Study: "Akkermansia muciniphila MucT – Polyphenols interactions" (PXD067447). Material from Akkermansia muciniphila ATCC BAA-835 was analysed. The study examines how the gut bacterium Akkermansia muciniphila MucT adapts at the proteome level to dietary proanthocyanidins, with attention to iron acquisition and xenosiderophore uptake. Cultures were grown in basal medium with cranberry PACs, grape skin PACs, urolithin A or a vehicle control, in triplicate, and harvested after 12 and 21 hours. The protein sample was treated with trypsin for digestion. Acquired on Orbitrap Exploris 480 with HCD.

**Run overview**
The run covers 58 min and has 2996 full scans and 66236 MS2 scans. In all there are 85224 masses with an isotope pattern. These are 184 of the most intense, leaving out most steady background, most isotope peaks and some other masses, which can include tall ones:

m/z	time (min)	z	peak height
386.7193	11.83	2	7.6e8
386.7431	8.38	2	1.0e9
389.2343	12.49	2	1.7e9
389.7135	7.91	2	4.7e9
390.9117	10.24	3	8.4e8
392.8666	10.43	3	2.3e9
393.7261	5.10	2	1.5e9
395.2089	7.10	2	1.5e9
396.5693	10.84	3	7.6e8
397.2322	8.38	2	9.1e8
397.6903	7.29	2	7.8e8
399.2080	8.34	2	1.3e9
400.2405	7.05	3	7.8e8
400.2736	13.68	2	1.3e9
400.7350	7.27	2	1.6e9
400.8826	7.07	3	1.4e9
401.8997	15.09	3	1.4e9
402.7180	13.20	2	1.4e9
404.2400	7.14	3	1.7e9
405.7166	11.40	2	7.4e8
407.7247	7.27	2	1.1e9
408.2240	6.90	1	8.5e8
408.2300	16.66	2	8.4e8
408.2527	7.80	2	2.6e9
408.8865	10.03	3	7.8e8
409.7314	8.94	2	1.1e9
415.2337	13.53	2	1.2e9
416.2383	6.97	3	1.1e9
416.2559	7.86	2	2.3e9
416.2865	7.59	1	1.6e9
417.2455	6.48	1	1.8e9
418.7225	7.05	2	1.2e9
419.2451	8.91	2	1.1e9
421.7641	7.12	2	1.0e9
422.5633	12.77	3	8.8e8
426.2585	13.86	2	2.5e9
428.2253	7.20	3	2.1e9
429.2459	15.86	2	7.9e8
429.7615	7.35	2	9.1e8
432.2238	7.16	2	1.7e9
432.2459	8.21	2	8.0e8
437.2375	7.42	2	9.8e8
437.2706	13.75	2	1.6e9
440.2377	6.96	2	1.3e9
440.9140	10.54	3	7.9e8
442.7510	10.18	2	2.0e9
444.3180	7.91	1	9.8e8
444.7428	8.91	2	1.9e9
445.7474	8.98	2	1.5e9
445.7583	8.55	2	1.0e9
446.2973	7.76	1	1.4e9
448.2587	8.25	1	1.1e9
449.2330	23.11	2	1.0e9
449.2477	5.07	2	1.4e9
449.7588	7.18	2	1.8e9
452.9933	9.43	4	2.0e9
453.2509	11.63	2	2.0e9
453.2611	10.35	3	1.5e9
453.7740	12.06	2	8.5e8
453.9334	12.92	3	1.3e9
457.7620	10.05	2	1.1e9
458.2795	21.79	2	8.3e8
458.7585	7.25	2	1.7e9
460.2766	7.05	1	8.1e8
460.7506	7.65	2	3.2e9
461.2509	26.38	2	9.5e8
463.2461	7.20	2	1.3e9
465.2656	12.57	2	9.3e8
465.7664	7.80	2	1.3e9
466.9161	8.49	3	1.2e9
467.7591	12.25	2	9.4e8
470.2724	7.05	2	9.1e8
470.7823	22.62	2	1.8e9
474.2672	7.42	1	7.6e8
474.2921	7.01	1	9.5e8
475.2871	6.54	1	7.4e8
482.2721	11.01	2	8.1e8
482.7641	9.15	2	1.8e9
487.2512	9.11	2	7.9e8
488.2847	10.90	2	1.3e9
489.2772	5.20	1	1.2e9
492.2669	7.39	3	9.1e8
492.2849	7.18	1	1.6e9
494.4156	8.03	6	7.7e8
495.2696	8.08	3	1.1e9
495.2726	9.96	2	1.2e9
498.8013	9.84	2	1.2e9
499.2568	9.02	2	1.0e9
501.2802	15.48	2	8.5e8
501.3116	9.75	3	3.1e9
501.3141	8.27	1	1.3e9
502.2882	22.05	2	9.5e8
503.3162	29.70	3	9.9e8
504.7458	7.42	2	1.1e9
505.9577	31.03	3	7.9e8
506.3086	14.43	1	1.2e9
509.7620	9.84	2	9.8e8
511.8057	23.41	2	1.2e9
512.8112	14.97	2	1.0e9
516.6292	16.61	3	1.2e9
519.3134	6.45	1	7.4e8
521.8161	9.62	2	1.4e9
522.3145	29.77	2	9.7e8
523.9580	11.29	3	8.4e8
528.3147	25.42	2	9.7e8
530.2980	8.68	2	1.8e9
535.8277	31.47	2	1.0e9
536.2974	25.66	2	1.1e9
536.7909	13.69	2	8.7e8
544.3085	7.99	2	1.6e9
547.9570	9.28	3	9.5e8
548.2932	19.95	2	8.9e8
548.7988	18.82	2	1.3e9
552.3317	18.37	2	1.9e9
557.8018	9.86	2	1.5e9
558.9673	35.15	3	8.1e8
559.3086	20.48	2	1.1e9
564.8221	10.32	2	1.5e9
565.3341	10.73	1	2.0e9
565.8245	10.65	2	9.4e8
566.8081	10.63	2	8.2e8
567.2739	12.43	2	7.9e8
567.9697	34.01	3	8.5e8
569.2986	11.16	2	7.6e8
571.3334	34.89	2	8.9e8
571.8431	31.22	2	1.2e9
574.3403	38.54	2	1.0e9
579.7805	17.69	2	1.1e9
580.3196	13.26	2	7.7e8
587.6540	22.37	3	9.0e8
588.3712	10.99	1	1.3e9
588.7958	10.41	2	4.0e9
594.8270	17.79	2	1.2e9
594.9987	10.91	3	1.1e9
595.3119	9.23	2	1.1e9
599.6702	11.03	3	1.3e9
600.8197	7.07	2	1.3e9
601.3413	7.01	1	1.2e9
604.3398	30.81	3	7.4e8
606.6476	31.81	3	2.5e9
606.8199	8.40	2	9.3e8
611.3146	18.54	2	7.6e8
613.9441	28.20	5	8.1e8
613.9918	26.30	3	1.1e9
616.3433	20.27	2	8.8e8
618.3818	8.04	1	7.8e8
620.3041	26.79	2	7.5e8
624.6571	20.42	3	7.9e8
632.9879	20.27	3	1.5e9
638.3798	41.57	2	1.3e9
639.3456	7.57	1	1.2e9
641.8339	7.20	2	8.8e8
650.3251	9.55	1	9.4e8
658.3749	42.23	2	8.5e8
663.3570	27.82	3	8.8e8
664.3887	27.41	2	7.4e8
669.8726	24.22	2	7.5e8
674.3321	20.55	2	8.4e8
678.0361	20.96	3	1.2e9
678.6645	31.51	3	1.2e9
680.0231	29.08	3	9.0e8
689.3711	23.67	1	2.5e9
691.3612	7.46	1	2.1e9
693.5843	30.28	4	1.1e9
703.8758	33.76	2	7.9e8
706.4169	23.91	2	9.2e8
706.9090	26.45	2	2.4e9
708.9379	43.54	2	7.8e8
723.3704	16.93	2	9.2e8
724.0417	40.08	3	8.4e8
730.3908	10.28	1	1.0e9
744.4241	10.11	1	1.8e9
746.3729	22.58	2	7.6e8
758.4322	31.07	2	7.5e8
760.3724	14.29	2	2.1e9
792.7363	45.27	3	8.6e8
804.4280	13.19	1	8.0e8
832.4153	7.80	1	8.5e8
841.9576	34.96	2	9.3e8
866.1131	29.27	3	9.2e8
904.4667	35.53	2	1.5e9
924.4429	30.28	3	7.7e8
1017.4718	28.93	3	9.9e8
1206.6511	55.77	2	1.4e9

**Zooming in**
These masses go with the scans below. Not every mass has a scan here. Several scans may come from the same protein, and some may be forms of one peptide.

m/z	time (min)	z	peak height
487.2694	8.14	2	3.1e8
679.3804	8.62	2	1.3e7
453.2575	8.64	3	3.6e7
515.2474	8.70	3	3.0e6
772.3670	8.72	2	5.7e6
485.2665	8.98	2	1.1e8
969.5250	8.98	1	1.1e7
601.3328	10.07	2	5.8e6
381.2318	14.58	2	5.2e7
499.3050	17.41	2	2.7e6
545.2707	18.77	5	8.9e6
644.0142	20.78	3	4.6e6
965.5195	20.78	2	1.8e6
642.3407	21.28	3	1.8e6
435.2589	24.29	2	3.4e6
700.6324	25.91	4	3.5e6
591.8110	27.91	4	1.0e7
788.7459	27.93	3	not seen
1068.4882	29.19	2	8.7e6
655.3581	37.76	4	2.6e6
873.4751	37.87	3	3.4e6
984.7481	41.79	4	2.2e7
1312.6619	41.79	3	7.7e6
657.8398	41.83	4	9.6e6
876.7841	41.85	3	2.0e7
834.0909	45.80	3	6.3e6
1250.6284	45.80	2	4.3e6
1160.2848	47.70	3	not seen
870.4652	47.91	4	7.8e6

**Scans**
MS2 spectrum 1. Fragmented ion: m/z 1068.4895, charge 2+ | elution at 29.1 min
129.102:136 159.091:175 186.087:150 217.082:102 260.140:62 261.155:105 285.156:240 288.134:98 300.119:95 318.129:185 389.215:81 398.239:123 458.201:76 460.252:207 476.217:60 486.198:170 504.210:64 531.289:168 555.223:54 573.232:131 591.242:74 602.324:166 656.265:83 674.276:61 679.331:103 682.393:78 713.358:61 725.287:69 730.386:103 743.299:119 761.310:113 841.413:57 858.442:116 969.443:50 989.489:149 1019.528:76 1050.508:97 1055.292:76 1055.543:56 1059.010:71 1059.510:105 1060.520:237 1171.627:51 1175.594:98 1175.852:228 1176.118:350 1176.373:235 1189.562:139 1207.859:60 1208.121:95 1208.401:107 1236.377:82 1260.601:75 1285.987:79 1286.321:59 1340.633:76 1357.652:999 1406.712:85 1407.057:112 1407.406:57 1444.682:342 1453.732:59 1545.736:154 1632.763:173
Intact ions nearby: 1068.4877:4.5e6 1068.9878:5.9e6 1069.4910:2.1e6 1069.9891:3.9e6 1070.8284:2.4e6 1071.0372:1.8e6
Plausible peptides:
1. SETWSTSPAEAMQQAAAQNK (prob. 0.99)
From: Thioredoxin domain-containing protein (Amuc_1484, B2UL33)
Fragment annotation:
- y(13), 1357.652
- y(14), 1444.682
- y(10), 1060.520
- y(4), 460.252
- b(3), 318.129
- imm. W, 159.091
- y(16), 1632.763
- b(4)-18, 486.198
- y(5), 531.289
- y(6), 602.324
- y(15), 1545.736
- y(9), 989.489
- y(11), 1189.562
- y(1)-18, 129.102
- b(5)-18, 573.232
- y(8), 858.442
- b(7)-18, 761.310
- y(2), 261.155
- y(13)(2+), 679.331
- y(7), 730.386
- b(2), 217.082
- internal TW, 288.134
- b(3)-18, 300.119
- y(3), 389.215
- y(13)-17, 1340.633
- y(12), 1260.601
- b(5), 591.242
- b(4), 504.210
- internal TW-28, 260.140
- b(6)-18, 674.276
- y(7)-17, 713.358
- a(4), 476.217
- y(8)-17, 841.413

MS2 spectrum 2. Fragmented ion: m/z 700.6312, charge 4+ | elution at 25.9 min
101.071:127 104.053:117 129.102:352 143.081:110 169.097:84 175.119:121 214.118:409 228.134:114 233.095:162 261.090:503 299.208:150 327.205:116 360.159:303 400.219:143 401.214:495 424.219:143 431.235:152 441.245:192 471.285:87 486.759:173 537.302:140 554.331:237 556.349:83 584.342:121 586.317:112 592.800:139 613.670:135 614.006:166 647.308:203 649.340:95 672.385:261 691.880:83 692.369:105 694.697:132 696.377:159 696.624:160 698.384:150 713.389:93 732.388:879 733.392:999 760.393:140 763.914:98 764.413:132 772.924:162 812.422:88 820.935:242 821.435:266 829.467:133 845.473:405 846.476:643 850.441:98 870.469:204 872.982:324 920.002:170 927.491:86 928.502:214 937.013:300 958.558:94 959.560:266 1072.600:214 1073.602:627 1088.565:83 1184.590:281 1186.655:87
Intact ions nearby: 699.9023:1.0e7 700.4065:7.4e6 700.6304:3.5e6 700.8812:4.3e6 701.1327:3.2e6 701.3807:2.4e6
Plausible peptides:
1. KAAEALNTQQSLTNKLAEKLTDQQR (prob. 0.99)
From: Thioredoxin domain-containing protein (Amuc_1484, B2UL33)
Fragment annotation:
- y(15)(2+), 872.982
- y(16)(2+), 937.013
- y(16)-17(2+), 928.502
- y(5), 647.308
- y(13)(2+), 772.924
- prec-17(4+) M+1, 696.624
- prec-17(4+), 696.377
- y(3), 431.235
- b(7), 698.384
- b(4), 400.219
- y(6), 760.393
- y(14)(2+), 829.467
- y(13)-17(2+), 764.413
- imm. Q, 101.071
- y(1), 175.119
- b(6), 584.342
- y(13)-18(2+), 763.914
- y(12)-18(2+), 713.389
- b(9), 927.491
- a(6), 556.349
- y(9), 1088.565

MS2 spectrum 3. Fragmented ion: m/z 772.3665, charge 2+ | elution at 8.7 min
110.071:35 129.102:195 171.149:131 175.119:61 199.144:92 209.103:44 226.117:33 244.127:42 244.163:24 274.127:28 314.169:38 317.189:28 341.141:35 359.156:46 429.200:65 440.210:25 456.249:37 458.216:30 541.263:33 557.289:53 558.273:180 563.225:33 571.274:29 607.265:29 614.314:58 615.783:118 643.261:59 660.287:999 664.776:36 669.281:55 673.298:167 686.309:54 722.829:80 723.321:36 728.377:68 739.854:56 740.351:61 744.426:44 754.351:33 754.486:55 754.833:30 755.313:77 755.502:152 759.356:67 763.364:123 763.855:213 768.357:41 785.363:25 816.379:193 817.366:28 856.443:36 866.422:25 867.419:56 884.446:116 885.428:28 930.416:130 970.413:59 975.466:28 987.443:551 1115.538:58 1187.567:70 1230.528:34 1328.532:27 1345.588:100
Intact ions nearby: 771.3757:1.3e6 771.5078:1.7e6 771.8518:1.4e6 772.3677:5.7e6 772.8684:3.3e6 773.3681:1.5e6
Plausible peptides:
1. VVDDKGNGVPCNNGR (prob. 0.99)
From: PEP-CTERM protein-sorting domain-containing protein (Amuc_1978, B2UNS5)
Fragment annotation:
- y(6), 660.287
- y(10), 987.443
- prec-17(2+), 763.855
- y(8), 816.379
- y(11)(2+), 558.273
- y(13)(2+), 673.298
- a(2), 171.149
- y(9), 930.416
- prec-18(2+), 763.364
- y(12)(2+), 615.783
- b(9), 884.446
- y(13), 1345.588
- b(2), 199.144
- y(14)(2+), 722.829
- y(7), 759.356
- b(4), 429.200
- y(1), 175.119
- y(10)-17, 970.413
- y(6)-17, 643.261
- y(11), 1115.538
- b(6), 614.314
- b(9)-17, 867.419
- b(5), 557.289
- internal DDK, 359.156
- internal DK, 244.127
- b(8)-17, 768.357
- b(3), 314.169
- y(13)-17(2+), 664.776
- y(12)-17(2+), 607.265

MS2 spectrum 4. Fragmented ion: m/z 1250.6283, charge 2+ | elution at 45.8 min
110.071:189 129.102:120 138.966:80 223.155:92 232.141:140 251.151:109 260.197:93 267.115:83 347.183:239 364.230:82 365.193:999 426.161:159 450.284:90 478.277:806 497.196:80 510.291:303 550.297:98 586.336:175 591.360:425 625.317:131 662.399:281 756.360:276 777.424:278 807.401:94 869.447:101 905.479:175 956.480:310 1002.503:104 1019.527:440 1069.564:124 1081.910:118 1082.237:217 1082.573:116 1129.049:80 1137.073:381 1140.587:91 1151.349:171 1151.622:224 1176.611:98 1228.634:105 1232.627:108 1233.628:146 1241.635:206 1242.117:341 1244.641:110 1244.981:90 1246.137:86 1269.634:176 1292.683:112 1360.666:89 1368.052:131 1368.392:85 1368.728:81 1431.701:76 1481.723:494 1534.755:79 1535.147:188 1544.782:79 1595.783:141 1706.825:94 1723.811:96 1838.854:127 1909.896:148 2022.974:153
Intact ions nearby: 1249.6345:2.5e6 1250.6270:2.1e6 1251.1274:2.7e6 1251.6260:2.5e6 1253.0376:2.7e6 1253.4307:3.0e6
Plausible peptides:
1. NIHILADQNPDEALSIMDSYLK (prob. 0.99)
From: Thioredoxin domain-containing protein (Amuc_1484, B2UL33)
Fragment annotation:
- b(3), 365.193
- b(4), 478.277
- y(13), 1481.723
- b(9), 1019.527
- b(5), 591.360
- y(20)(2+), 1137.073
- prec-17(2+), 1242.117
- y(8), 956.480
- y(4), 510.291
- b(6), 662.399
- b(7), 777.424
- y(6), 756.360
- b(3)-18, 347.183
- prec-18(2+), 1241.635
- imm. H, 110.071
- y(11), 1269.634
- b(8), 905.479
- y(18), 2022.974
- y(17), 1909.896
- y(14), 1595.783
- y(5), 625.317
- y(16), 1838.854
- y(9), 1069.564
- y(1)-18, 129.102
- internal IH, 251.151
- b(9)-17, 1002.503
- y(7), 869.447
- y(15), 1723.811
- y(15)-17, 1706.825
- b(15)-18(2+), 807.401
- y(2), 260.197
- internal IH-28, 223.155
- y(10), 1140.587
- a(4), 450.284
- b(12), 1360.666
- b(14), 1544.782
- b(13), 1431.701

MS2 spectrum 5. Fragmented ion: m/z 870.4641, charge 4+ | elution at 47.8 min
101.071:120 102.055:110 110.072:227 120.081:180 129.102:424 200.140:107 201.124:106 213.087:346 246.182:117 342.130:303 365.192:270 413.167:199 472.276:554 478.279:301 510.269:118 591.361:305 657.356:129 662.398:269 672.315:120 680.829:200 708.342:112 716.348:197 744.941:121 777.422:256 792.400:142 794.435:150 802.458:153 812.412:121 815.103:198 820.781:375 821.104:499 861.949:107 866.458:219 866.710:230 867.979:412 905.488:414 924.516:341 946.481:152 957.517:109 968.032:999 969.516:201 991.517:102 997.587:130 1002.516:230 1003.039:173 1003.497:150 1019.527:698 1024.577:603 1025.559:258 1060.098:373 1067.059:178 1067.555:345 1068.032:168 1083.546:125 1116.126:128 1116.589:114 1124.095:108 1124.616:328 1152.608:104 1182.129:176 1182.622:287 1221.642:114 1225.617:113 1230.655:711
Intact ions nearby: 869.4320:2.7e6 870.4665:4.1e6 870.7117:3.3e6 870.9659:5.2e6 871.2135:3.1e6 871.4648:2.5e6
Against scan 4, the neutral mass is about 978.59 Da heavier. The peaks in common include scan 4's b(3), b(4), b(5), b(6), b(7), b(8) and b(9).
Plausible peptides:
1. NIHILADQNPDEALSIMDSYLKKNGLLPEVK (prob. 0.99)
From: Thioredoxin domain-containing protein (Amuc_1484, B2UL33)
Fragment annotation:
- y(17)(2+), 968.032
- y(22)(2+), 1230.655
- b(9), 1019.527
- y(18)(2+), 1024.577
- y(4), 472.276
- y(1)-18, 129.102
- b(8), 905.488
- y(15)(2+), 867.979
- y(22)(3+), 820.781
- y(19)(2+), 1060.098
- internal PD, 213.087
- y(16)(2+), 924.516
- y(20)(2+), 1124.616
- b(5), 591.361
- internal PDE, 342.130
- b(4), 478.279
- y(21)(2+) M+1, 1182.622
- b(3), 365.192
- b(6), 662.398
- b(7), 777.422
- b(9)-17, 1002.516
- imm. H, 110.072
- b(12)(2+), 680.829
- internal PDEA, 413.167
- b(13)(2+), 716.348
- y(21)(2+), 1182.129
- y(14)(2+), 802.458
- y(13)(2+), 744.941
- imm. Q, 101.071
- b(12)-17(2+), 672.315
- b(9)(2+), 510.269
- y(2), 246.182
- b(10), 1116.589
- y(22)-18(2+), 1221.642
- imm. E, 102.055
- a(2), 200.140
- internal LS, 201.124

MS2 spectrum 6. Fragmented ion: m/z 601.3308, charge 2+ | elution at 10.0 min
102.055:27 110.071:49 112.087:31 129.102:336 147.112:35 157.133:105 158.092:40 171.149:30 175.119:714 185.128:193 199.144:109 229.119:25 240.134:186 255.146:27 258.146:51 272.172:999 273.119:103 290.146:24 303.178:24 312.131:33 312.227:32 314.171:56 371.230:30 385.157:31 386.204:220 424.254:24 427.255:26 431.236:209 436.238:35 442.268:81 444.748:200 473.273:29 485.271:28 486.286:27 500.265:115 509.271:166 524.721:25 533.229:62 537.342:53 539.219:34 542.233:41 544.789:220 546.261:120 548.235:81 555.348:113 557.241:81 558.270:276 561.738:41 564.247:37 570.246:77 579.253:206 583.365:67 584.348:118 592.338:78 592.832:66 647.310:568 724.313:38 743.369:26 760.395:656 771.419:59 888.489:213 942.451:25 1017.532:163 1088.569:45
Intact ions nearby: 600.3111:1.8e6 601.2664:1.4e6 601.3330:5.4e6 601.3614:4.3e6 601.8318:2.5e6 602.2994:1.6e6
Compared with scan 2, the neutral mass is about 1597.85 Da lighter. Shared peaks include that scan's y(1), y(3), y(5), y(6) and y(9).
Plausible peptides:
1. LAEKLTDQQR (prob. 0.99)
From: Thioredoxin domain-containing protein (Amuc_1484, B2UL33)
Fragment annotation:
- y(1), 175.119
- y(6), 760.395
- y(5), 647.310
- y(9)(2+), 544.789
- y(7), 888.489
- y(3), 431.236
- y(7)(2+), 444.748
- b(2), 185.128
- internal EK-18, 240.134
- y(8)(2+), 509.271
- y(8), 1017.532
- y(4), 546.261
- y(8)-18(2+), 500.265
- b(5), 555.348
- a(2), 157.133
- b(4), 442.268
- b(7), 771.419
- b(3), 314.171
- b(5)-18, 537.342
- internal EK, 258.146
- y(9), 1088.569
- y(1)-17, 158.092
- y(7)-17(2+), 436.238
- imm. R-17, 112.087
- internal EKL, 371.230
- imm. E, 102.055
- y(6)-17, 743.369
- y(2), 303.178
- b(4)-18, 424.254

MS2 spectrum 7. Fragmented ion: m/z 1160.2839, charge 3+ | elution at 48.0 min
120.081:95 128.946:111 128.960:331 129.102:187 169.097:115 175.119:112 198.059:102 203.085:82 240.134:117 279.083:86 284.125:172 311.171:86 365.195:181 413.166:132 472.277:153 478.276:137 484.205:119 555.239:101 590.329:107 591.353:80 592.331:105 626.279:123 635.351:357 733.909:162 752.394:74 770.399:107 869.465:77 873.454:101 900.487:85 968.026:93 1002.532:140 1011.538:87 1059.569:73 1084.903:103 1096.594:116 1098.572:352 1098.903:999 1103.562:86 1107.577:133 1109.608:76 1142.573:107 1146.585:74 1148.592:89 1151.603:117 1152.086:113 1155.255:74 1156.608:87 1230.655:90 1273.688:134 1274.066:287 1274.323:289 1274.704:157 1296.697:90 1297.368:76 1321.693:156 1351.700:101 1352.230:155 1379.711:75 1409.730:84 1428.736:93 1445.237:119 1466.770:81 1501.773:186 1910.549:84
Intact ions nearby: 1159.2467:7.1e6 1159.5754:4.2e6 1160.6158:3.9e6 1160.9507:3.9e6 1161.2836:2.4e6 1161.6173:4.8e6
The same neutral mass as scan 5, in a different charge state and at about the same time. Shared peaks include scan 5's b(3), b(4), b(5), y(4), y(17)(2+) and y(22)(2+).
Plausible peptides:
1. NIHILADQNPDEALSIMDSYLKKNGLLPEVK (prob. 0.60)
2. another sequence or form (prob. 0.40)
From: Thioredoxin domain-containing protein (Amuc_1484, B2UL33), if the peptide is right
Fragment annotation:
- b(10)-18, 1098.572
- y(1)-18, 129.102
- b(3), 365.195
- y(4), 472.277
- b(4), 478.276
- y(24)(2+), 1351.700
- y(17)(2+), 968.026
- y(22)(2+), 1230.655
- b(5), 591.353

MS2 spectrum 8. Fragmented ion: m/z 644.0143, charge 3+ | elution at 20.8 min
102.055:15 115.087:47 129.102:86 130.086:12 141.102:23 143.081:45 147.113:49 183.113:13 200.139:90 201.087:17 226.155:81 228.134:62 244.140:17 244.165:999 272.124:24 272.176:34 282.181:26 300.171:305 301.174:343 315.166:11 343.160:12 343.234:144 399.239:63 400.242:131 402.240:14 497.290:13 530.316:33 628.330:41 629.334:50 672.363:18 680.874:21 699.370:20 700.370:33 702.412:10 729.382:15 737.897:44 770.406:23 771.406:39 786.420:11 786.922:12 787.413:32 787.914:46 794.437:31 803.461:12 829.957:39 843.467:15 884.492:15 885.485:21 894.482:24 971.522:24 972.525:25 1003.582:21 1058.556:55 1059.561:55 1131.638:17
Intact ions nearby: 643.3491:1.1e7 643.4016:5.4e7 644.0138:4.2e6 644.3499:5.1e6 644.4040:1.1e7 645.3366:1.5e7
Plausible peptides:
1. AAEALNTQQSLTNKLAEK (prob. 0.90)
From: Thioredoxin domain-containing protein (Amuc_1484, B2UL33)
Fragment annotation:
- y(1)-18, 129.102
- y(1), 147.113
- a(2), 115.087
- b(2), 143.081
- y(13)(2+), 737.897
- y(15)(2+), 829.957
- y(14)(2+), 794.437
- y(16)(2+), 894.482
- b(3), 272.124
- y(9), 1003.582
- y(12)(2+), 680.874
- y(12)-17(2+), 672.363
- y(10), 1131.638
- y(13)-17(2+), 729.382
- imm. E, 102.055
- y(7)(2+), 402.240
- y(7), 803.461
- b(4), 343.160
- y(1)-17, 130.086
- y(6), 702.412
Further peaks fit a co-eluting peptide: NLSSLAAPETPGK, 2+, precursor 642.84. Ions: b(2) 228.134, b(3) 315.166, y(6) 628.330, y(7) 699.370, y(8) 770.406

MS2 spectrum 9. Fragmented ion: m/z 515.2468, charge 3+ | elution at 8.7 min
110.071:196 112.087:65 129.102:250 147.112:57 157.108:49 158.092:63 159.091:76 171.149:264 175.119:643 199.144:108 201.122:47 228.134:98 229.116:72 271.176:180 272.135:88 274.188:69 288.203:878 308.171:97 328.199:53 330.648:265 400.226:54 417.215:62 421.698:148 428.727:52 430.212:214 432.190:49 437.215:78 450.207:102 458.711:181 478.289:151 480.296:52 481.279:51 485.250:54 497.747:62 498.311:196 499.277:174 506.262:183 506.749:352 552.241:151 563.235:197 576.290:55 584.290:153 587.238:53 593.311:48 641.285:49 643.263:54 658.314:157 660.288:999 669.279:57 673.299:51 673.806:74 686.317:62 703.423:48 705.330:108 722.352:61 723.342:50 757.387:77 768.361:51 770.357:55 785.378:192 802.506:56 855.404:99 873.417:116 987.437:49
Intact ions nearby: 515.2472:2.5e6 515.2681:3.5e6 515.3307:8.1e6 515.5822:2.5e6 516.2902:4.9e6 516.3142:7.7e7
The same neutral mass as scan 3, at another charge and at about the same time. Recurring here: scan 3's b(2), y(1), y(6), y(10) and y(13)(2+).
Plausible peptides:
1. VVDDKGNGVPCNNGR (prob. 0.90)
From: PEP-CTERM protein-sorting domain-containing protein (Amuc_1978, B2UNS5)
Fragment annotation:
- y(6), 660.288
- y(1), 175.119
- y(6)(2+), 330.648
- a(2), 171.149
- y(5), 563.235
- b(8), 785.378
- b(2), 199.144
- a(8), 757.387
- y(13)(2+) M+1, 673.806
- imm. R-17, 112.087
- y(1)-17, 158.092
- y(6)-17, 643.263
- y(13)(2+), 673.299
- y(1)-18, 157.108
- y(10), 987.437

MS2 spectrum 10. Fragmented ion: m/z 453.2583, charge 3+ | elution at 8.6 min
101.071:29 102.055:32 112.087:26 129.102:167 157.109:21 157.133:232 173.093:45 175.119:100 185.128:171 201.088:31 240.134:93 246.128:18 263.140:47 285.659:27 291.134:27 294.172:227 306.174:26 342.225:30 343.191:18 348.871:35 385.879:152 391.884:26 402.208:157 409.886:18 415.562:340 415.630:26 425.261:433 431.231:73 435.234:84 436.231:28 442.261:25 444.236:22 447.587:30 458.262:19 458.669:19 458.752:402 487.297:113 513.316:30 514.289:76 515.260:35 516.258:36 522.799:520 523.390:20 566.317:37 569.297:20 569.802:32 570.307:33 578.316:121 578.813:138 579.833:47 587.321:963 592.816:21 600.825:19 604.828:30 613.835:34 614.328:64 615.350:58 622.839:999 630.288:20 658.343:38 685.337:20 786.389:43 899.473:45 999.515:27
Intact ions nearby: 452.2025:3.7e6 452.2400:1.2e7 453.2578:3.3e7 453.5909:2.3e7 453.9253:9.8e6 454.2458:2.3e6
Against scan 6, the neutral mass is about 156.11 Da heavier. Recurring here: scan 6's b(2), b(4) and y(1). Shifted by that mass, divided by the ion's charge: that scan's y(7)(2+) to 522.799 (y(8)(2+) here), y(8)(2+) to 587.321 (y(9)(2+) here), y(9)(2+) to 622.839 (y(10)(2+) here).
Plausible peptides:
1. LAEKLTDQQRR (prob. 0.99)
From: Thioredoxin domain-containing protein (Amuc_1484, B2UL33)
Fragment annotation:
- y(10)(2+), 622.839
- y(9)(2+), 587.321
- y(8)(2+), 522.799
- y(7)(2+), 458.752
- y(10)(3+), 415.562
- a(2), 157.133
- y(4)(2+), 294.172
- b(2), 185.128
- y(6)(2+), 402.208
- y(9)-18(2+) M+1, 578.813
- y(9)-18(2+), 578.316
- y(1), 175.119
- y(8)-17(2+), 514.289
- y(10)-17(2+), 614.328
- internal AE-28, 173.093
- y(6)-17, 786.389
- y(8)(3+), 348.871
- y(10)-18(2+), 613.835
- y(4)-17, 570.307
- imm. E, 102.055
- internal AE, 201.088
- imm. Q, 101.071
- y(4)-17(2+), 285.659
- y(9)(3+), 391.884
- imm. R-17, 112.087
- b(4), 442.261
- y(1)-18, 157.109
- y(5)-17, 685.337
- internal KLTD, 458.262

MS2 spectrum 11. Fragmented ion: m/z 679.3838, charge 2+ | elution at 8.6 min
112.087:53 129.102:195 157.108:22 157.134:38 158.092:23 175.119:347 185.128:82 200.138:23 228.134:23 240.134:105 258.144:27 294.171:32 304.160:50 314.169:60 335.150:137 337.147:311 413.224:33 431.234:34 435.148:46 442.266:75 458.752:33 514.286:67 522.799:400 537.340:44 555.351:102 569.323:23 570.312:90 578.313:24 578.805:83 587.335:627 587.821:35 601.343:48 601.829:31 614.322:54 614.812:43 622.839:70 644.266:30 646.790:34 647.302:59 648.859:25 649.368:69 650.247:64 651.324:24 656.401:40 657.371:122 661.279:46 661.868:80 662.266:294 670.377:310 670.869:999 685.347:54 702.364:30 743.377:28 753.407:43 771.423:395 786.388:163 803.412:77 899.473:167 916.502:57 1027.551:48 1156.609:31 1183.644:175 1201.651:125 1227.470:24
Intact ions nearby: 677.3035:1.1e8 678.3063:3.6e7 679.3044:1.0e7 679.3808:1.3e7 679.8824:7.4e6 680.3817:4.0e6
The same neutral mass as scan 10, in a different charge state and at about the same time. Shared peaks include that scan's b(2), b(4), y(1), y(7)(2+), y(8)(2+) and y(10)(2+).
Plausible peptides:
1. LAEKLTDQQRR (prob. 0.99)
From: Thioredoxin domain-containing protein (Amuc_1484, B2UL33)
Fragment annotation:
- prec-17(2+), 670.869
- y(4), 587.335
- y(8)(2+), 522.799
- b(7), 771.423
- y(1), 175.119
- prec-18(2+), 670.377
- b(10), 1183.644
- y(6)-17, 786.388
- internal EK-18, 240.134
- b(5), 555.351
- y(4)-17, 570.312
- y(9)-17(2+), 578.805
- b(2), 185.128
- y(6), 803.412
- b(4), 442.266
- y(10)(2+), 622.839
- y(8)-17(2+), 514.286
- b(3), 314.169
- y(7), 916.502
- y(10)-17(2+), 614.322
- imm. R-17, 112.087
- b(9), 1027.551
- b(5)-18, 537.340
- b(7)-18, 753.407
- b(6), 656.401
- a(2), 157.134
- internal QQR, 413.224
- y(7)(2+), 458.752
- y(9)-17, 1156.609
- y(5), 702.364
- internal EK, 258.144
- y(9)-18(2+), 578.313
- y(1)-17, 158.092
- y(4)-18, 569.323
- y(1)-18, 157.108

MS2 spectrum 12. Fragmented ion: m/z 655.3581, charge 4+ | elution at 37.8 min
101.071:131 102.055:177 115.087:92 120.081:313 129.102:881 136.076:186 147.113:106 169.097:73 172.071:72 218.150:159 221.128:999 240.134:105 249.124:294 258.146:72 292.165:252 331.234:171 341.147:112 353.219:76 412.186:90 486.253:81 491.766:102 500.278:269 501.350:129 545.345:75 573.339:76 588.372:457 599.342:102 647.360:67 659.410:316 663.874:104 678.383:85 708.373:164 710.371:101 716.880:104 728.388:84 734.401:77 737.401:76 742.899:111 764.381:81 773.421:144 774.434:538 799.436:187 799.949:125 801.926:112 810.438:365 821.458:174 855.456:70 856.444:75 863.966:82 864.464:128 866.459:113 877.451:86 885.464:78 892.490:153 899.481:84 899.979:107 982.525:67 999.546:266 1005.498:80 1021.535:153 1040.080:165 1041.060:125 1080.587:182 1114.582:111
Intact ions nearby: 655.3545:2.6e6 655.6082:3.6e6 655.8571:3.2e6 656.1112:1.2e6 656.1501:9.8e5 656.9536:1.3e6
Plausible peptides:
1. TFYKPALAELEKLDPQDASGILAK (prob. 0.99)
From: Thioredoxin domain-containing protein (Amuc_1484, B2UL33)
Fragment annotation:
- a(2), 221.128
- y(1)-18, 129.102
- y(8), 774.434
- y(6), 588.372
- b(14)(2+), 810.438
- y(7), 659.410
- imm. F, 120.081
- b(2), 249.124
- y(10)(2+), 500.278
- y(10), 999.546
- internal YK, 292.165
- y(15)(2+), 799.436
- imm. Y, 136.076
- imm. E, 102.055
- b(7), 821.458
- y(3), 331.234
- y(20)(2+), 1040.080
- b(6), 708.373
- y(2), 218.150
- b(8), 892.490
- b(9), 1021.535
- imm. Q, 101.071
- y(16)(2+) M+1, 864.464
- internal DPQ, 341.147
- b(14)-17(2+), 801.926
- y(11), 1114.582
- y(14)(2+), 742.899
- y(17)(2+) M+1, 899.979
- y(1), 147.113
- internal EK-18, 240.134
- y(10)-17(2+), 491.766
- b(3), 412.186
- y(13)(2+), 678.383
- y(17)(2+), 899.481
- y(16)(2+), 863.966
- internal EKLD, 486.253
- y(9)-17, 885.464
- internal PALA, 353.219
- internal PA, 169.097
- internal EK, 258.146
- y(16)-17(2+), 855.456
- y(10)-17, 982.525

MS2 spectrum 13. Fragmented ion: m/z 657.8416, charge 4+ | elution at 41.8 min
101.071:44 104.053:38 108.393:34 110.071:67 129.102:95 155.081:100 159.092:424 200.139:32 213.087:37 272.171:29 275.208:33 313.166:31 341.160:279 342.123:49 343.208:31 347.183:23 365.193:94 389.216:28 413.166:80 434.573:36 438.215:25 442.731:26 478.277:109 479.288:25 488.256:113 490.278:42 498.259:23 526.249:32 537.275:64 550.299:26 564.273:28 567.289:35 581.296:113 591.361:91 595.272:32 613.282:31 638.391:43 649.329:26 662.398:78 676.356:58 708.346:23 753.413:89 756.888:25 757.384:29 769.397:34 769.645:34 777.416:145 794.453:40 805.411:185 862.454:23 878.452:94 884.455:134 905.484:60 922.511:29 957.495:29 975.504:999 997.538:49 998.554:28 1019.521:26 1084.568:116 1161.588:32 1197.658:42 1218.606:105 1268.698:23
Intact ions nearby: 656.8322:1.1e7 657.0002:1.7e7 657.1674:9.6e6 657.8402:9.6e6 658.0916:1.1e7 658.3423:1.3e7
Compared with scan 4, this peptide measures about 128.10 Da heavier. Recurring here: scan 4's b(3), b(4), b(5), b(6), b(8) and b(9). Moved by the same mass: that scan's y(4) to 638.391 (y(5) here), y(5) to 753.413 (y(6) here), y(6) to 884.455 (y(7) here), y(7) to 997.538 (y(8) here), y(8) to 1084.568 (y(9) here).
Plausible peptides:
1. NIHILADQNPDEALSIMDSYLKK (prob. 0.99)
From: Thioredoxin domain-containing protein (Amuc_1484, B2UL33)
Fragment annotation:
- y(14)(2+), 805.411
- y(7), 884.455
- y(9), 1084.568
- b(4), 478.277
- y(1)-18, 129.102
- b(3), 365.193
- b(5), 591.361
- y(6), 753.413
- internal PDEA, 413.166
- b(6), 662.398
- imm. H, 110.071
- y(14)(3+), 537.275
- b(8), 905.484
- y(8), 997.538
- imm. Q, 101.071
- y(5), 638.391
- y(10), 1197.658
- imm. M, 104.053
- y(2), 275.208
- internal PDEAL, 526.249
- a(2), 200.139
- internal PDEALS, 613.282
- y(13)(2+) M+1, 757.384
- b(7)(2+), 389.216
- b(9), 1019.521
- y(7)(2+), 442.731
- y(13)(2+), 756.888
- b(3)-18, 347.183
- y(11), 1268.698

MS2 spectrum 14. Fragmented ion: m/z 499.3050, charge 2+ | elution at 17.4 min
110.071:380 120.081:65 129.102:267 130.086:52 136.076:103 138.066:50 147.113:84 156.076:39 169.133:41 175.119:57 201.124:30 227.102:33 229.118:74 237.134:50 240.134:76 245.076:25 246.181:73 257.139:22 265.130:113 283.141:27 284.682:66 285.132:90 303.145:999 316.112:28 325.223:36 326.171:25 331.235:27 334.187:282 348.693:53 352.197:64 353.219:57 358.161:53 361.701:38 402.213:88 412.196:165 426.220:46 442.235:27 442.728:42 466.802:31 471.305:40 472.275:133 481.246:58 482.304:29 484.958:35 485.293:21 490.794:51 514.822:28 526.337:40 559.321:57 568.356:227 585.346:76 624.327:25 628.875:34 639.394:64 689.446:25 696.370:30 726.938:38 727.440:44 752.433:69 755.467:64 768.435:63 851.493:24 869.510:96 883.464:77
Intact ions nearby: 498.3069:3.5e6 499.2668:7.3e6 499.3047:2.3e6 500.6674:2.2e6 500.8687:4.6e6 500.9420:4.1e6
Plausible peptides:
1. KNGLLPEVK (prob. 0.90)
From: Thioredoxin domain-containing protein (Amuc_1484, B2UL33)
Fragment annotation:
- y(1)-18, 129.102
- y(4), 472.275
- y(8), 869.510
- y(1), 147.113
- y(2), 246.181
- b(7), 752.433
- y(7), 755.467
- y(1)-17, 130.086
- prec-17(2+), 490.794
- b(5), 526.337
- b(3)-17, 283.141
- b(8), 851.493

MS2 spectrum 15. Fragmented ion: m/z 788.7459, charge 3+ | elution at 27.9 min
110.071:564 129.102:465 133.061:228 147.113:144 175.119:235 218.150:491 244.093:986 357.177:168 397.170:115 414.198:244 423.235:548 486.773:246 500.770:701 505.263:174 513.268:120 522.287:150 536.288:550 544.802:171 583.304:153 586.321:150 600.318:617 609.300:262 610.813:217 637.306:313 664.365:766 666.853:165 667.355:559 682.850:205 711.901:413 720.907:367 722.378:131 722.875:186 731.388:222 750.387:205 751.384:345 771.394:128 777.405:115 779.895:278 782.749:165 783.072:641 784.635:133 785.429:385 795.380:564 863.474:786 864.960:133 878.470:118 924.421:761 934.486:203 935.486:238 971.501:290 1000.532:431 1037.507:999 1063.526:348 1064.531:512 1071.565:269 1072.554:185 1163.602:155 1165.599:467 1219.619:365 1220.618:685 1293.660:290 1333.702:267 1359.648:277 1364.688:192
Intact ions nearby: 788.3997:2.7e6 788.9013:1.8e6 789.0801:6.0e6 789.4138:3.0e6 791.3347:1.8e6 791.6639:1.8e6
Plausible peptides:
1. LHRDDLLHAQKLEWADTFR (prob. 0.99)
From: Thioredoxin domain-containing protein (Amuc_1484, B2UL33)
Fragment annotation:
- y(8), 1037.507
- b(7), 863.474
- b(11)(2+), 664.365
- y(7), 924.421
- b(8)(2+), 500.770
- prec-17(3+), 783.072
- b(10)(2+), 600.318
- imm. H, 110.071
- y(6), 795.380
- b(9)(2+), 536.288
- y(3), 423.235
- y(9), 1165.599
- b(8), 1000.532
- b(12)-18(2+), 711.901
- b(13)(2+), 785.429
- b(12)(2+), 720.907
- y(12)(2+), 751.384
- b(5), 637.306
- b(16)(2+), 971.501
- y(10), 1293.660
- b(9), 1071.565
- y(5), 609.300
- y(1), 175.119
- b(6), 750.387
- y(11)(2+), 682.850
- y(11), 1364.688
- prec-18(3+), 782.749
- y(9)(2+), 583.304
- b(14)(2+), 878.470

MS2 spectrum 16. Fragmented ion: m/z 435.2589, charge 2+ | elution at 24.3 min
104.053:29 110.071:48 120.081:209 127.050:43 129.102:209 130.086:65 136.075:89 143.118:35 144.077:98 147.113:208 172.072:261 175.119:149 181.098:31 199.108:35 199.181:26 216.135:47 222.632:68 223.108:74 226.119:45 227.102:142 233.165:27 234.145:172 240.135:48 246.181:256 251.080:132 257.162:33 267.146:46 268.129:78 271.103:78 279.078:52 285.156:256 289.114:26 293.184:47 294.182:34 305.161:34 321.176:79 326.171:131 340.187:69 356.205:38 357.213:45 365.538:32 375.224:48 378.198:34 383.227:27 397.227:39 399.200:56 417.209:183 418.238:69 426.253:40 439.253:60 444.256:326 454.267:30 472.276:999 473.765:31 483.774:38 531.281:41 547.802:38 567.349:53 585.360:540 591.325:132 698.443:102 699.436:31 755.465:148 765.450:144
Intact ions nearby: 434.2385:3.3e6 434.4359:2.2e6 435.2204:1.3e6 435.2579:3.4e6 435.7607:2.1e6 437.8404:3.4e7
Against scan 14, this peptide measures about 128.09 Da lighter. Shared peaks include that scan's y(1), y(2), y(4) and y(7).
Plausible peptides:
1. NGLLPEVK (prob. 0.99)
From: Thioredoxin domain-containing protein (Amuc_1484, B2UL33)
Fragment annotation:
- y(4), 472.276
- y(5), 585.360
- b(2), 172.072
- b(3), 285.156
- y(2), 246.181
- y(1)-18, 129.102
- y(1), 147.113
- y(7), 755.465
- internal PE, 227.102
- internal PEV, 326.171
- y(6), 698.443
- a(2), 144.077
- b(3)-17, 268.129
- internal LPE, 340.187
- y(1)-17, 130.086
- internal LPEV, 439.253
- y(5)-18, 567.349
- y(3), 375.224
- y(5)(2+), 293.184
- b(3)-18, 267.146
- y(3)-18, 357.213
- prec-18(2+), 426.253
- internal PE-28, 199.108
- a(3), 257.162
- y(4)-18, 454.267

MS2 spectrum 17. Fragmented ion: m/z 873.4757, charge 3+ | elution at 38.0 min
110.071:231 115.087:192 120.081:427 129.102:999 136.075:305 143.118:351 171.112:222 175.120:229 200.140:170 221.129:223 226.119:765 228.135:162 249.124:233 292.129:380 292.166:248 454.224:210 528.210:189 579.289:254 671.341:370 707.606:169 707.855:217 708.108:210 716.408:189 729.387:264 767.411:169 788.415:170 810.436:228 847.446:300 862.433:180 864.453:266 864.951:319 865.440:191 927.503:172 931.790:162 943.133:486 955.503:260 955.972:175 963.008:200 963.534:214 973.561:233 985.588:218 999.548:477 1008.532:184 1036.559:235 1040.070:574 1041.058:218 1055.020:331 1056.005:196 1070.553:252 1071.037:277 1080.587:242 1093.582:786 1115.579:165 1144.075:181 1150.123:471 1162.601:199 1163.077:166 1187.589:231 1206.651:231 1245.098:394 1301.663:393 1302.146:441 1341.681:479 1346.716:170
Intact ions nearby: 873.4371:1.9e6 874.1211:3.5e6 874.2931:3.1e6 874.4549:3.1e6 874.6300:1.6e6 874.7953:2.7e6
The same neutral mass as scan 12, in a different charge state and at about the same time. Shared peaks include scan 12's b(2), b(14)(2+), y(10) and y(20)(2+).
Plausible peptides:
1. TFYKPALAELEKLDPQDASGILAK (prob. 0.60)
2. another sequence or form (prob. 0.40)
From: Thioredoxin domain-containing protein (Amuc_1484, B2UL33), if the peptide is right
Fragment annotation:
- y(1)-18, 129.102
- y(20)(2+), 1040.070
- y(10), 999.548
- imm. F, 120.081
- imm. Y, 136.075
- b(2), 249.124
- b(14)(2+), 810.436
- a(2), 221.129
- y(2)-18, 200.140

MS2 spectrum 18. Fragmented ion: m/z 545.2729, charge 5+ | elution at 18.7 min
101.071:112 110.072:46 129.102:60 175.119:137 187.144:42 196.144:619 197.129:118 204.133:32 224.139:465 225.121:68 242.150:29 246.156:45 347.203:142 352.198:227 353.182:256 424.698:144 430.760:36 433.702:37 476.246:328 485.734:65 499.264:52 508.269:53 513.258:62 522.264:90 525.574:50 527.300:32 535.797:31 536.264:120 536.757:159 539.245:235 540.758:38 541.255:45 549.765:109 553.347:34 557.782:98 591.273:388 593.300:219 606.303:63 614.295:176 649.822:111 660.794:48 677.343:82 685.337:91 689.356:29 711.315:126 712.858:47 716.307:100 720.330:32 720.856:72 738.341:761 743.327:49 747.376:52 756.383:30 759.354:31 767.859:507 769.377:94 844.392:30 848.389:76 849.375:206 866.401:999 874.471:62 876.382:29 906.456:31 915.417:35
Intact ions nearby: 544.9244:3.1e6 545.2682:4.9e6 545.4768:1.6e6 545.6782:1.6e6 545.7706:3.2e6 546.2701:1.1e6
Plausible peptides:
1. GLRPDVHMHAAPAASLQSHWNDRR (prob. 0.90)
From: SGNH/GDSL hydrolase family protein (Amuc_1270, B2URL0)
Fragment annotation:
- y(6)-17, 866.401
- b(11)(2+), 593.300
- y(1), 175.119
- imm. Q, 101.071
- y(10)(2+), 649.822
- y(8)(2+), 549.765
- b(10)(2+), 557.782
- y(13)(2+), 769.377
- y(11)(2+), 685.337
- b(9)(2+), 522.264
- b(13)(2+), 677.343
- y(12)(2+), 720.856
- y(7)(2+), 485.734
- y(9)(2+), 606.303
- y(13)(3+), 513.258
- b(15)-18(2+), 747.376
- b(14)(2+), 712.858
- imm. H, 110.072
- y(8)-17(2+), 541.255
- y(8)-18(2+), 540.758
- y(6)-17(2+), 433.702
- b(8), 906.456
- b(15)(2+), 756.383

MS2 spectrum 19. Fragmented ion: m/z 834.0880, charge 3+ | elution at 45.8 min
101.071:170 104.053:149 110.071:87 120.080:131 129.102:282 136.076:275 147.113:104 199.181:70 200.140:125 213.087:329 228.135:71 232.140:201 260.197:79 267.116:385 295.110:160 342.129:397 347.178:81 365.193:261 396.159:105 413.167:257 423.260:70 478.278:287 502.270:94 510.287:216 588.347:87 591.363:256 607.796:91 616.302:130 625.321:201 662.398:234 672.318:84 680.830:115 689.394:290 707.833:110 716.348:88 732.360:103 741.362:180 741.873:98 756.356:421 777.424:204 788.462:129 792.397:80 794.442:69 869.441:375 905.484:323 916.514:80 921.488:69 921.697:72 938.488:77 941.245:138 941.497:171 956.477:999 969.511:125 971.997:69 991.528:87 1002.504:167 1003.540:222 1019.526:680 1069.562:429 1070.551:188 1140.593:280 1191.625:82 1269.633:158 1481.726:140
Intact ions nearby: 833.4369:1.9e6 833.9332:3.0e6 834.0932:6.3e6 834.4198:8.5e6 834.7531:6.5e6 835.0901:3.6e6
Same neutral mass as scan 4, at another charge and at about the same time. The peaks in common include that scan's y(5), y(6), y(7), y(8), y(9), y(10), y(11) and y(13).
Plausible peptides:
1. NIHILADQNPDEALSIMDSYLK (prob. 0.99)
From: Thioredoxin domain-containing protein (Amuc_1484, B2UL33)
Fragment annotation:
- y(8), 956.477
- b(9), 1019.526
- y(9), 1069.562
- y(6), 756.356
- internal PDE, 342.129
- y(7), 869.441
- internal PD, 213.087
- b(8), 905.484
- b(4), 478.278
- y(1)-18, 129.102
- y(10), 1140.593
- imm. Y, 136.076
- b(3), 365.193
- internal PDEA, 413.167
- b(5), 591.363
- b(6), 662.398
- y(4), 510.287
- b(7), 777.424
- y(5), 625.321
- y(13)(2+), 741.362
- imm. Q, 101.071
- b(9)-17, 1002.504
- y(11), 1269.633
- imm. M, 104.053
- y(13), 1481.726
- b(11)(2+), 616.302
- a(2), 200.140
- b(12)(2+), 680.830
- b(13)-17(2+), 707.833
- y(1), 147.113
- y(13)-18(2+), 732.360
- b(11)-17(2+), 607.796
- b(13)(2+), 716.348
- imm. H, 110.071
- a(9), 991.528
- b(12)-17(2+), 672.318
- b(3)-18, 347.178
- y(2), 260.197
- b(2), 228.135
- y(3), 423.260

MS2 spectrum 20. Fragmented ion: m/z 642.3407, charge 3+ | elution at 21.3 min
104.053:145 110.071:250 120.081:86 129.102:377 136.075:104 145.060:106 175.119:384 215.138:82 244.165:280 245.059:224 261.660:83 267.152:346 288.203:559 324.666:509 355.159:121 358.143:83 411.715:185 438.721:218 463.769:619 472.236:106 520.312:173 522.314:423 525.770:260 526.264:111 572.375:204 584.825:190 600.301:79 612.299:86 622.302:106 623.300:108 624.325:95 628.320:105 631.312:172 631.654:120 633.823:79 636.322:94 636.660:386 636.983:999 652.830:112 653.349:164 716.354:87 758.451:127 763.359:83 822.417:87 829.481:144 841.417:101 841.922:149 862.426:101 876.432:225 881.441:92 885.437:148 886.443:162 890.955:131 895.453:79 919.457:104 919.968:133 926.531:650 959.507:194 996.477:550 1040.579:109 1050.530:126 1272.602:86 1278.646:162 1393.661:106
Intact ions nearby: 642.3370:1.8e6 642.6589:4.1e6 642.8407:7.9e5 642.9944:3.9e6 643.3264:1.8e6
Plausible peptides:
1. KKQQDEQTKASLETYK (prob. 0.30)
2. another sequence or form (prob. 0.70)
From: a variant or close relative of Thioredoxin domain-containing protein (Amuc_1484, B2UL33), if the peptide is right
Fragment annotation:
- prec-17(3+), 636.660
- b(2)(2+), 129.102
- y(10)(2+), 584.825
- y(5), 653.349
- b(7) M+1, 886.443
- b(7), 885.437
- y(9), 1040.579
- b(11)-17(2+), 628.320
- imm. Y, 136.075
- prec-18(3+), 636.322
- b(15)-17(2+), 881.441

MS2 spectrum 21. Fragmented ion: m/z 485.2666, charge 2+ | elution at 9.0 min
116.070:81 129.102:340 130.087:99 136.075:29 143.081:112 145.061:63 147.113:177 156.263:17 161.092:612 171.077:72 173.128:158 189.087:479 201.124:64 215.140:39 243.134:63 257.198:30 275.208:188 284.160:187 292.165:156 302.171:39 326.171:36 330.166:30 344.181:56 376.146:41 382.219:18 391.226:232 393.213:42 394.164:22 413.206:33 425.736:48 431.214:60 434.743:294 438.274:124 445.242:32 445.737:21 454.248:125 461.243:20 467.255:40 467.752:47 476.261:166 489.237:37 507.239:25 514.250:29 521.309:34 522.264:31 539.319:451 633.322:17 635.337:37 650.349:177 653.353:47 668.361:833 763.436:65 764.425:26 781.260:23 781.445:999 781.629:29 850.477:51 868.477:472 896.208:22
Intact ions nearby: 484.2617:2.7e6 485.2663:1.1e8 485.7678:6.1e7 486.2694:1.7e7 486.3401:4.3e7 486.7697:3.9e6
Plausible peptides:
1. TSLETYKK (prob. 0.99)
From: Thioredoxin domain-containing protein (Amuc_1484, B2UL33)
Fragment annotation:
- y(6), 781.445
- y(5), 668.361
- a(2), 161.092
- b(2), 189.087
- y(7), 868.477
- y(4), 539.319
- y(1)-18, 129.102
- y(7)(2+), 434.743
- y(6)(2+), 391.226
- y(2), 275.208
- b(3)-18, 284.160
- y(1), 147.113
- y(5)-18, 650.349
- prec-18(2+), 476.261
- internal SL-28, 173.128
- internal YK, 292.165
- y(3), 438.274
- y(1)-17, 130.087
- b(2)-18, 171.077
- y(6)-18, 763.436
- internal SL, 201.124
- internal LE, 243.134
- b(4), 431.214
- internal LET, 344.181
- y(7)-18(2+), 425.736
- internal TYK, 393.213
- b(3), 302.171
- internal LE-28, 215.140
- y(5)-17(2+), 326.171
- y(4)-18, 521.309
- b(4)-18, 413.206
- y(2)-18, 257.198
- internal SLE, 330.166
- imm. Y, 136.075
- b(5)-18, 514.250
- y(6)-17, 764.425
- internal ETY, 394.164
- y(6)-18(2+), 382.219

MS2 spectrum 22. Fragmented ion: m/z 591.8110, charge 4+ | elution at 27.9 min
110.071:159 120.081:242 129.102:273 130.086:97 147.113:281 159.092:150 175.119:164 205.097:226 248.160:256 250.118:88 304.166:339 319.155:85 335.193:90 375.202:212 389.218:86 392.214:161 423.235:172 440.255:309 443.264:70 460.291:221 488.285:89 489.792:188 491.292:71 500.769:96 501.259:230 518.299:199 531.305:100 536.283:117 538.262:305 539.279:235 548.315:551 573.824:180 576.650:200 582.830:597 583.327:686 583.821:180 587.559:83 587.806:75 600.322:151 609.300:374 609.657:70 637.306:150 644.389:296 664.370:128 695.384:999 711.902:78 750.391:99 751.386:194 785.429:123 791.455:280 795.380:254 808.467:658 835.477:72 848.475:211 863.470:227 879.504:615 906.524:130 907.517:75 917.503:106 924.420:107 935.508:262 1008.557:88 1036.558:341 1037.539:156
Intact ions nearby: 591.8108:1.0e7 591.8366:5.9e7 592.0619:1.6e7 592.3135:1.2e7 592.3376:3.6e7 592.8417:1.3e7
Same neutral mass as scan 15, at another charge and at about the same time. Recurring here: scan 15's b(11)(2+), b(13)(2+), y(1), y(3), y(5), y(6), y(7) and y(12)(2+).
Plausible peptides:
1. LHRDDLLHAQKLEWADTFR (prob. 0.99)
From: Thioredoxin domain-containing protein (Amuc_1484, B2UL33)
Fragment annotation:
- y(5), 609.300
- y(4), 538.262
- y(6), 795.380
- imm. F, 120.081
- y(12)(3+), 501.259
- b(7), 863.470
- y(14)(3+), 576.650
- y(12)(2+), 751.386
- y(3), 423.235
- y(1), 175.119
- imm. H, 110.071
- b(10)(2+), 600.322
- b(5), 637.306
- imm. W, 159.092
- b(11)(2+), 664.370
- b(13)(2+), 785.429
- b(9)(2+), 536.283
- y(7), 924.420
- b(6), 750.391
- b(8)(2+), 500.769
- b(5)(2+), 319.155
- prec-17(4+), 587.559
- b(12)-18(2+), 711.902
- prec-17(4+) M+1, 587.806
- a(7), 835.477
- b(15)(3+), 609.657
Further peaks fit a co-eluting peptide: RFGVALFGSTK, 2+, precursor 591.84. Ions: y(1) 147.113, y(2) 248.160, y(3) 335.193, y(4) 392.214, b(5) 531.305, y(5) 539.279, b(6) 644.389, b(7) 791.455, b(8) 848.475, b(9) 935.508, b(10) 1036.558

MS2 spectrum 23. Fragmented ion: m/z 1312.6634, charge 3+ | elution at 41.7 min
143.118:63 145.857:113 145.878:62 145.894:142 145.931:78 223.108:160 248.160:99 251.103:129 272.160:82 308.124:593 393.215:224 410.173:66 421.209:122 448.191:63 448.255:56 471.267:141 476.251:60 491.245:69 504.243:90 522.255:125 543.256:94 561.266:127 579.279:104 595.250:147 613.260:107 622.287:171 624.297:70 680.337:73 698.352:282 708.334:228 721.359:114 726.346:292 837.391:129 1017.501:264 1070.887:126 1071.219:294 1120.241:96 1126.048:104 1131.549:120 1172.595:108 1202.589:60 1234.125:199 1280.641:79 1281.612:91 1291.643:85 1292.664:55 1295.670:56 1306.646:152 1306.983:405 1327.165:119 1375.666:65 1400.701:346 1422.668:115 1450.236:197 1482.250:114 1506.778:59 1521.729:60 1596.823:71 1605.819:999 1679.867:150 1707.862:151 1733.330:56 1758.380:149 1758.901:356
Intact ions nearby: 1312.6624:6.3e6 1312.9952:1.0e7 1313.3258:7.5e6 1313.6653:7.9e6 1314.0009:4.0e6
Plausible peptides:
1. SYGITGFPTLVFADAQGRPVHTVVGYANPAQVMQDTK (prob. 0.99)
From: Thioredoxin domain-containing protein (Amuc_1484, B2UL33)
Fragment annotation:
- y(30)(2+), 1605.819
- b(3), 308.124
- prec-17(3+), 1306.983
- y(26)(2+), 1400.701
- b(7), 726.346
- a(7), 698.352
- y(9), 1017.501
- b(7)-18, 708.334
- a(4), 393.215
- y(23)(2+), 1234.125
- y(27)(2+), 1450.236
- y(5), 622.287
- a(2), 223.108
- prec-18(3+), 1306.646
- y(32)(2+), 1707.862
- y(33)(2+), 1758.380
- b(2), 251.103
- b(6)-18, 561.266
- b(5), 522.255
- b(4), 421.209
- y(10), 1131.549
- y(25)(2+), 1327.165
- y(13), 1422.668
- y(6), 721.359
- b(6), 579.279
- y(2), 248.160
- b(5)-18, 504.243
- y(24)(2+), 1291.643
- internal GIT, 272.160
- y(30)-18(2+), 1596.823
- y(4), 491.245
- y(11), 1202.589
- y(14), 1521.729
- y(28)(2+), 1506.778

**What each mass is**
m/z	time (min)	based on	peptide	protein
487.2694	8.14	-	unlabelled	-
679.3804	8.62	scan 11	LAEKLTDQQRR	Thioredoxin domain-containing protein (B2UL33)
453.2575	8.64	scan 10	LAEKLTDQQRR	Thioredoxin domain-containing protein (B2UL33)
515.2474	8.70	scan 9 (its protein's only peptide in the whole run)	VVDDKGNGVPCNNGR	PEP-CTERM protein-sorting domain-containing protein (B2UNS5) (rests on one peptide)
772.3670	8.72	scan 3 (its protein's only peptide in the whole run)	VVDDKGNGVPCNNGR	PEP-CTERM protein-sorting domain-containing protein (B2UNS5) (rests on one peptide)
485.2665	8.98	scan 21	TSLETYKK	Thioredoxin domain-containing protein (B2UL33)
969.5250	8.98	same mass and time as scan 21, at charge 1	TSLETYKK	Thioredoxin domain-containing protein (B2UL33)
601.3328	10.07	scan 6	LAEKLTDQQR	Thioredoxin domain-containing protein (B2UL33)
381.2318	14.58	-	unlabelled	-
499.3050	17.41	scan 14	KNGLLPEVK	Thioredoxin domain-containing protein (B2UL33)
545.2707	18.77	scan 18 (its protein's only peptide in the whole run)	GLRPDVHMHAAPAASLQSHWNDRR	SGNH/GDSL hydrolase family protein (B2URL0) (rests on one peptide)
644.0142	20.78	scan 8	AAEALNTQQSLTNKLAEK	Thioredoxin domain-containing protein (B2UL33)
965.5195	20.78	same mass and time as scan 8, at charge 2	AAEALNTQQSLTNKLAEK	Thioredoxin domain-containing protein (B2UL33)
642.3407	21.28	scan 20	KKQQDEQTKASLETYK (only a guess)	a variant or close relative of Thioredoxin domain-containing protein (B2UL33), if the peptide is right
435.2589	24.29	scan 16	NGLLPEVK	Thioredoxin domain-containing protein (B2UL33)
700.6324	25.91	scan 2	KAAEALNTQQSLTNKLAEKLTDQQR	Thioredoxin domain-containing protein (B2UL33)
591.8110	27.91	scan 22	LHRDDLLHAQKLEWADTFR	Thioredoxin domain-containing protein (B2UL33)
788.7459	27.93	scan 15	LHRDDLLHAQKLEWADTFR	Thioredoxin domain-containing protein (B2UL33)
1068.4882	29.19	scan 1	SETWSTSPAEAMQQAAAQNK	Thioredoxin domain-containing protein (B2UL33)
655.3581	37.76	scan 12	TFYKPALAELEKLDPQDASGILAK	Thioredoxin domain-containing protein (B2UL33)
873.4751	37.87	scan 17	TFYKPALAELEKLDPQDASGILAK (uncertain)	Thioredoxin domain-containing protein (B2UL33), if the peptide is right
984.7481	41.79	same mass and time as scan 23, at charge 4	SYGITGFPTLVFADAQGRPVHTVVGYANPAQVMQDTK	Thioredoxin domain-containing protein (B2UL33)
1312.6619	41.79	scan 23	SYGITGFPTLVFADAQGRPVHTVVGYANPAQVMQDTK	Thioredoxin domain-containing protein (B2UL33)
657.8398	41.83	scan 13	NIHILADQNPDEALSIMDSYLKK	Thioredoxin domain-containing protein (B2UL33)
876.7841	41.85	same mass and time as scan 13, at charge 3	NIHILADQNPDEALSIMDSYLKK	Thioredoxin domain-containing protein (B2UL33)
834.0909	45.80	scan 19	NIHILADQNPDEALSIMDSYLK	Thioredoxin domain-containing protein (B2UL33)
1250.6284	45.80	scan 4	NIHILADQNPDEALSIMDSYLK	Thioredoxin domain-containing protein (B2UL33)
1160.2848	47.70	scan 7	NIHILADQNPDEALSIMDSYLKKNGLLPEVK (uncertain)	Thioredoxin domain-containing protein (B2UL33), if the peptide is right
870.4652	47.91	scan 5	NIHILADQNPDEALSIMDSYLKKNGLLPEVK	Thioredoxin domain-containing protein (B2UL33)

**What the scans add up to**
- Scans 1, 2, 4, 5, 6, 8, 10, 11, 12, 13, 14, 15, 16, 19, 21, 22 and 23: 14 peptides of Thioredoxin domain-containing protein (Amuc_1484, B2UL33). These scans cover residues 20-39, 94-164, 181-223 and 226-256 of its 339 residues. Scans 7, 17 and 20 may belong here too.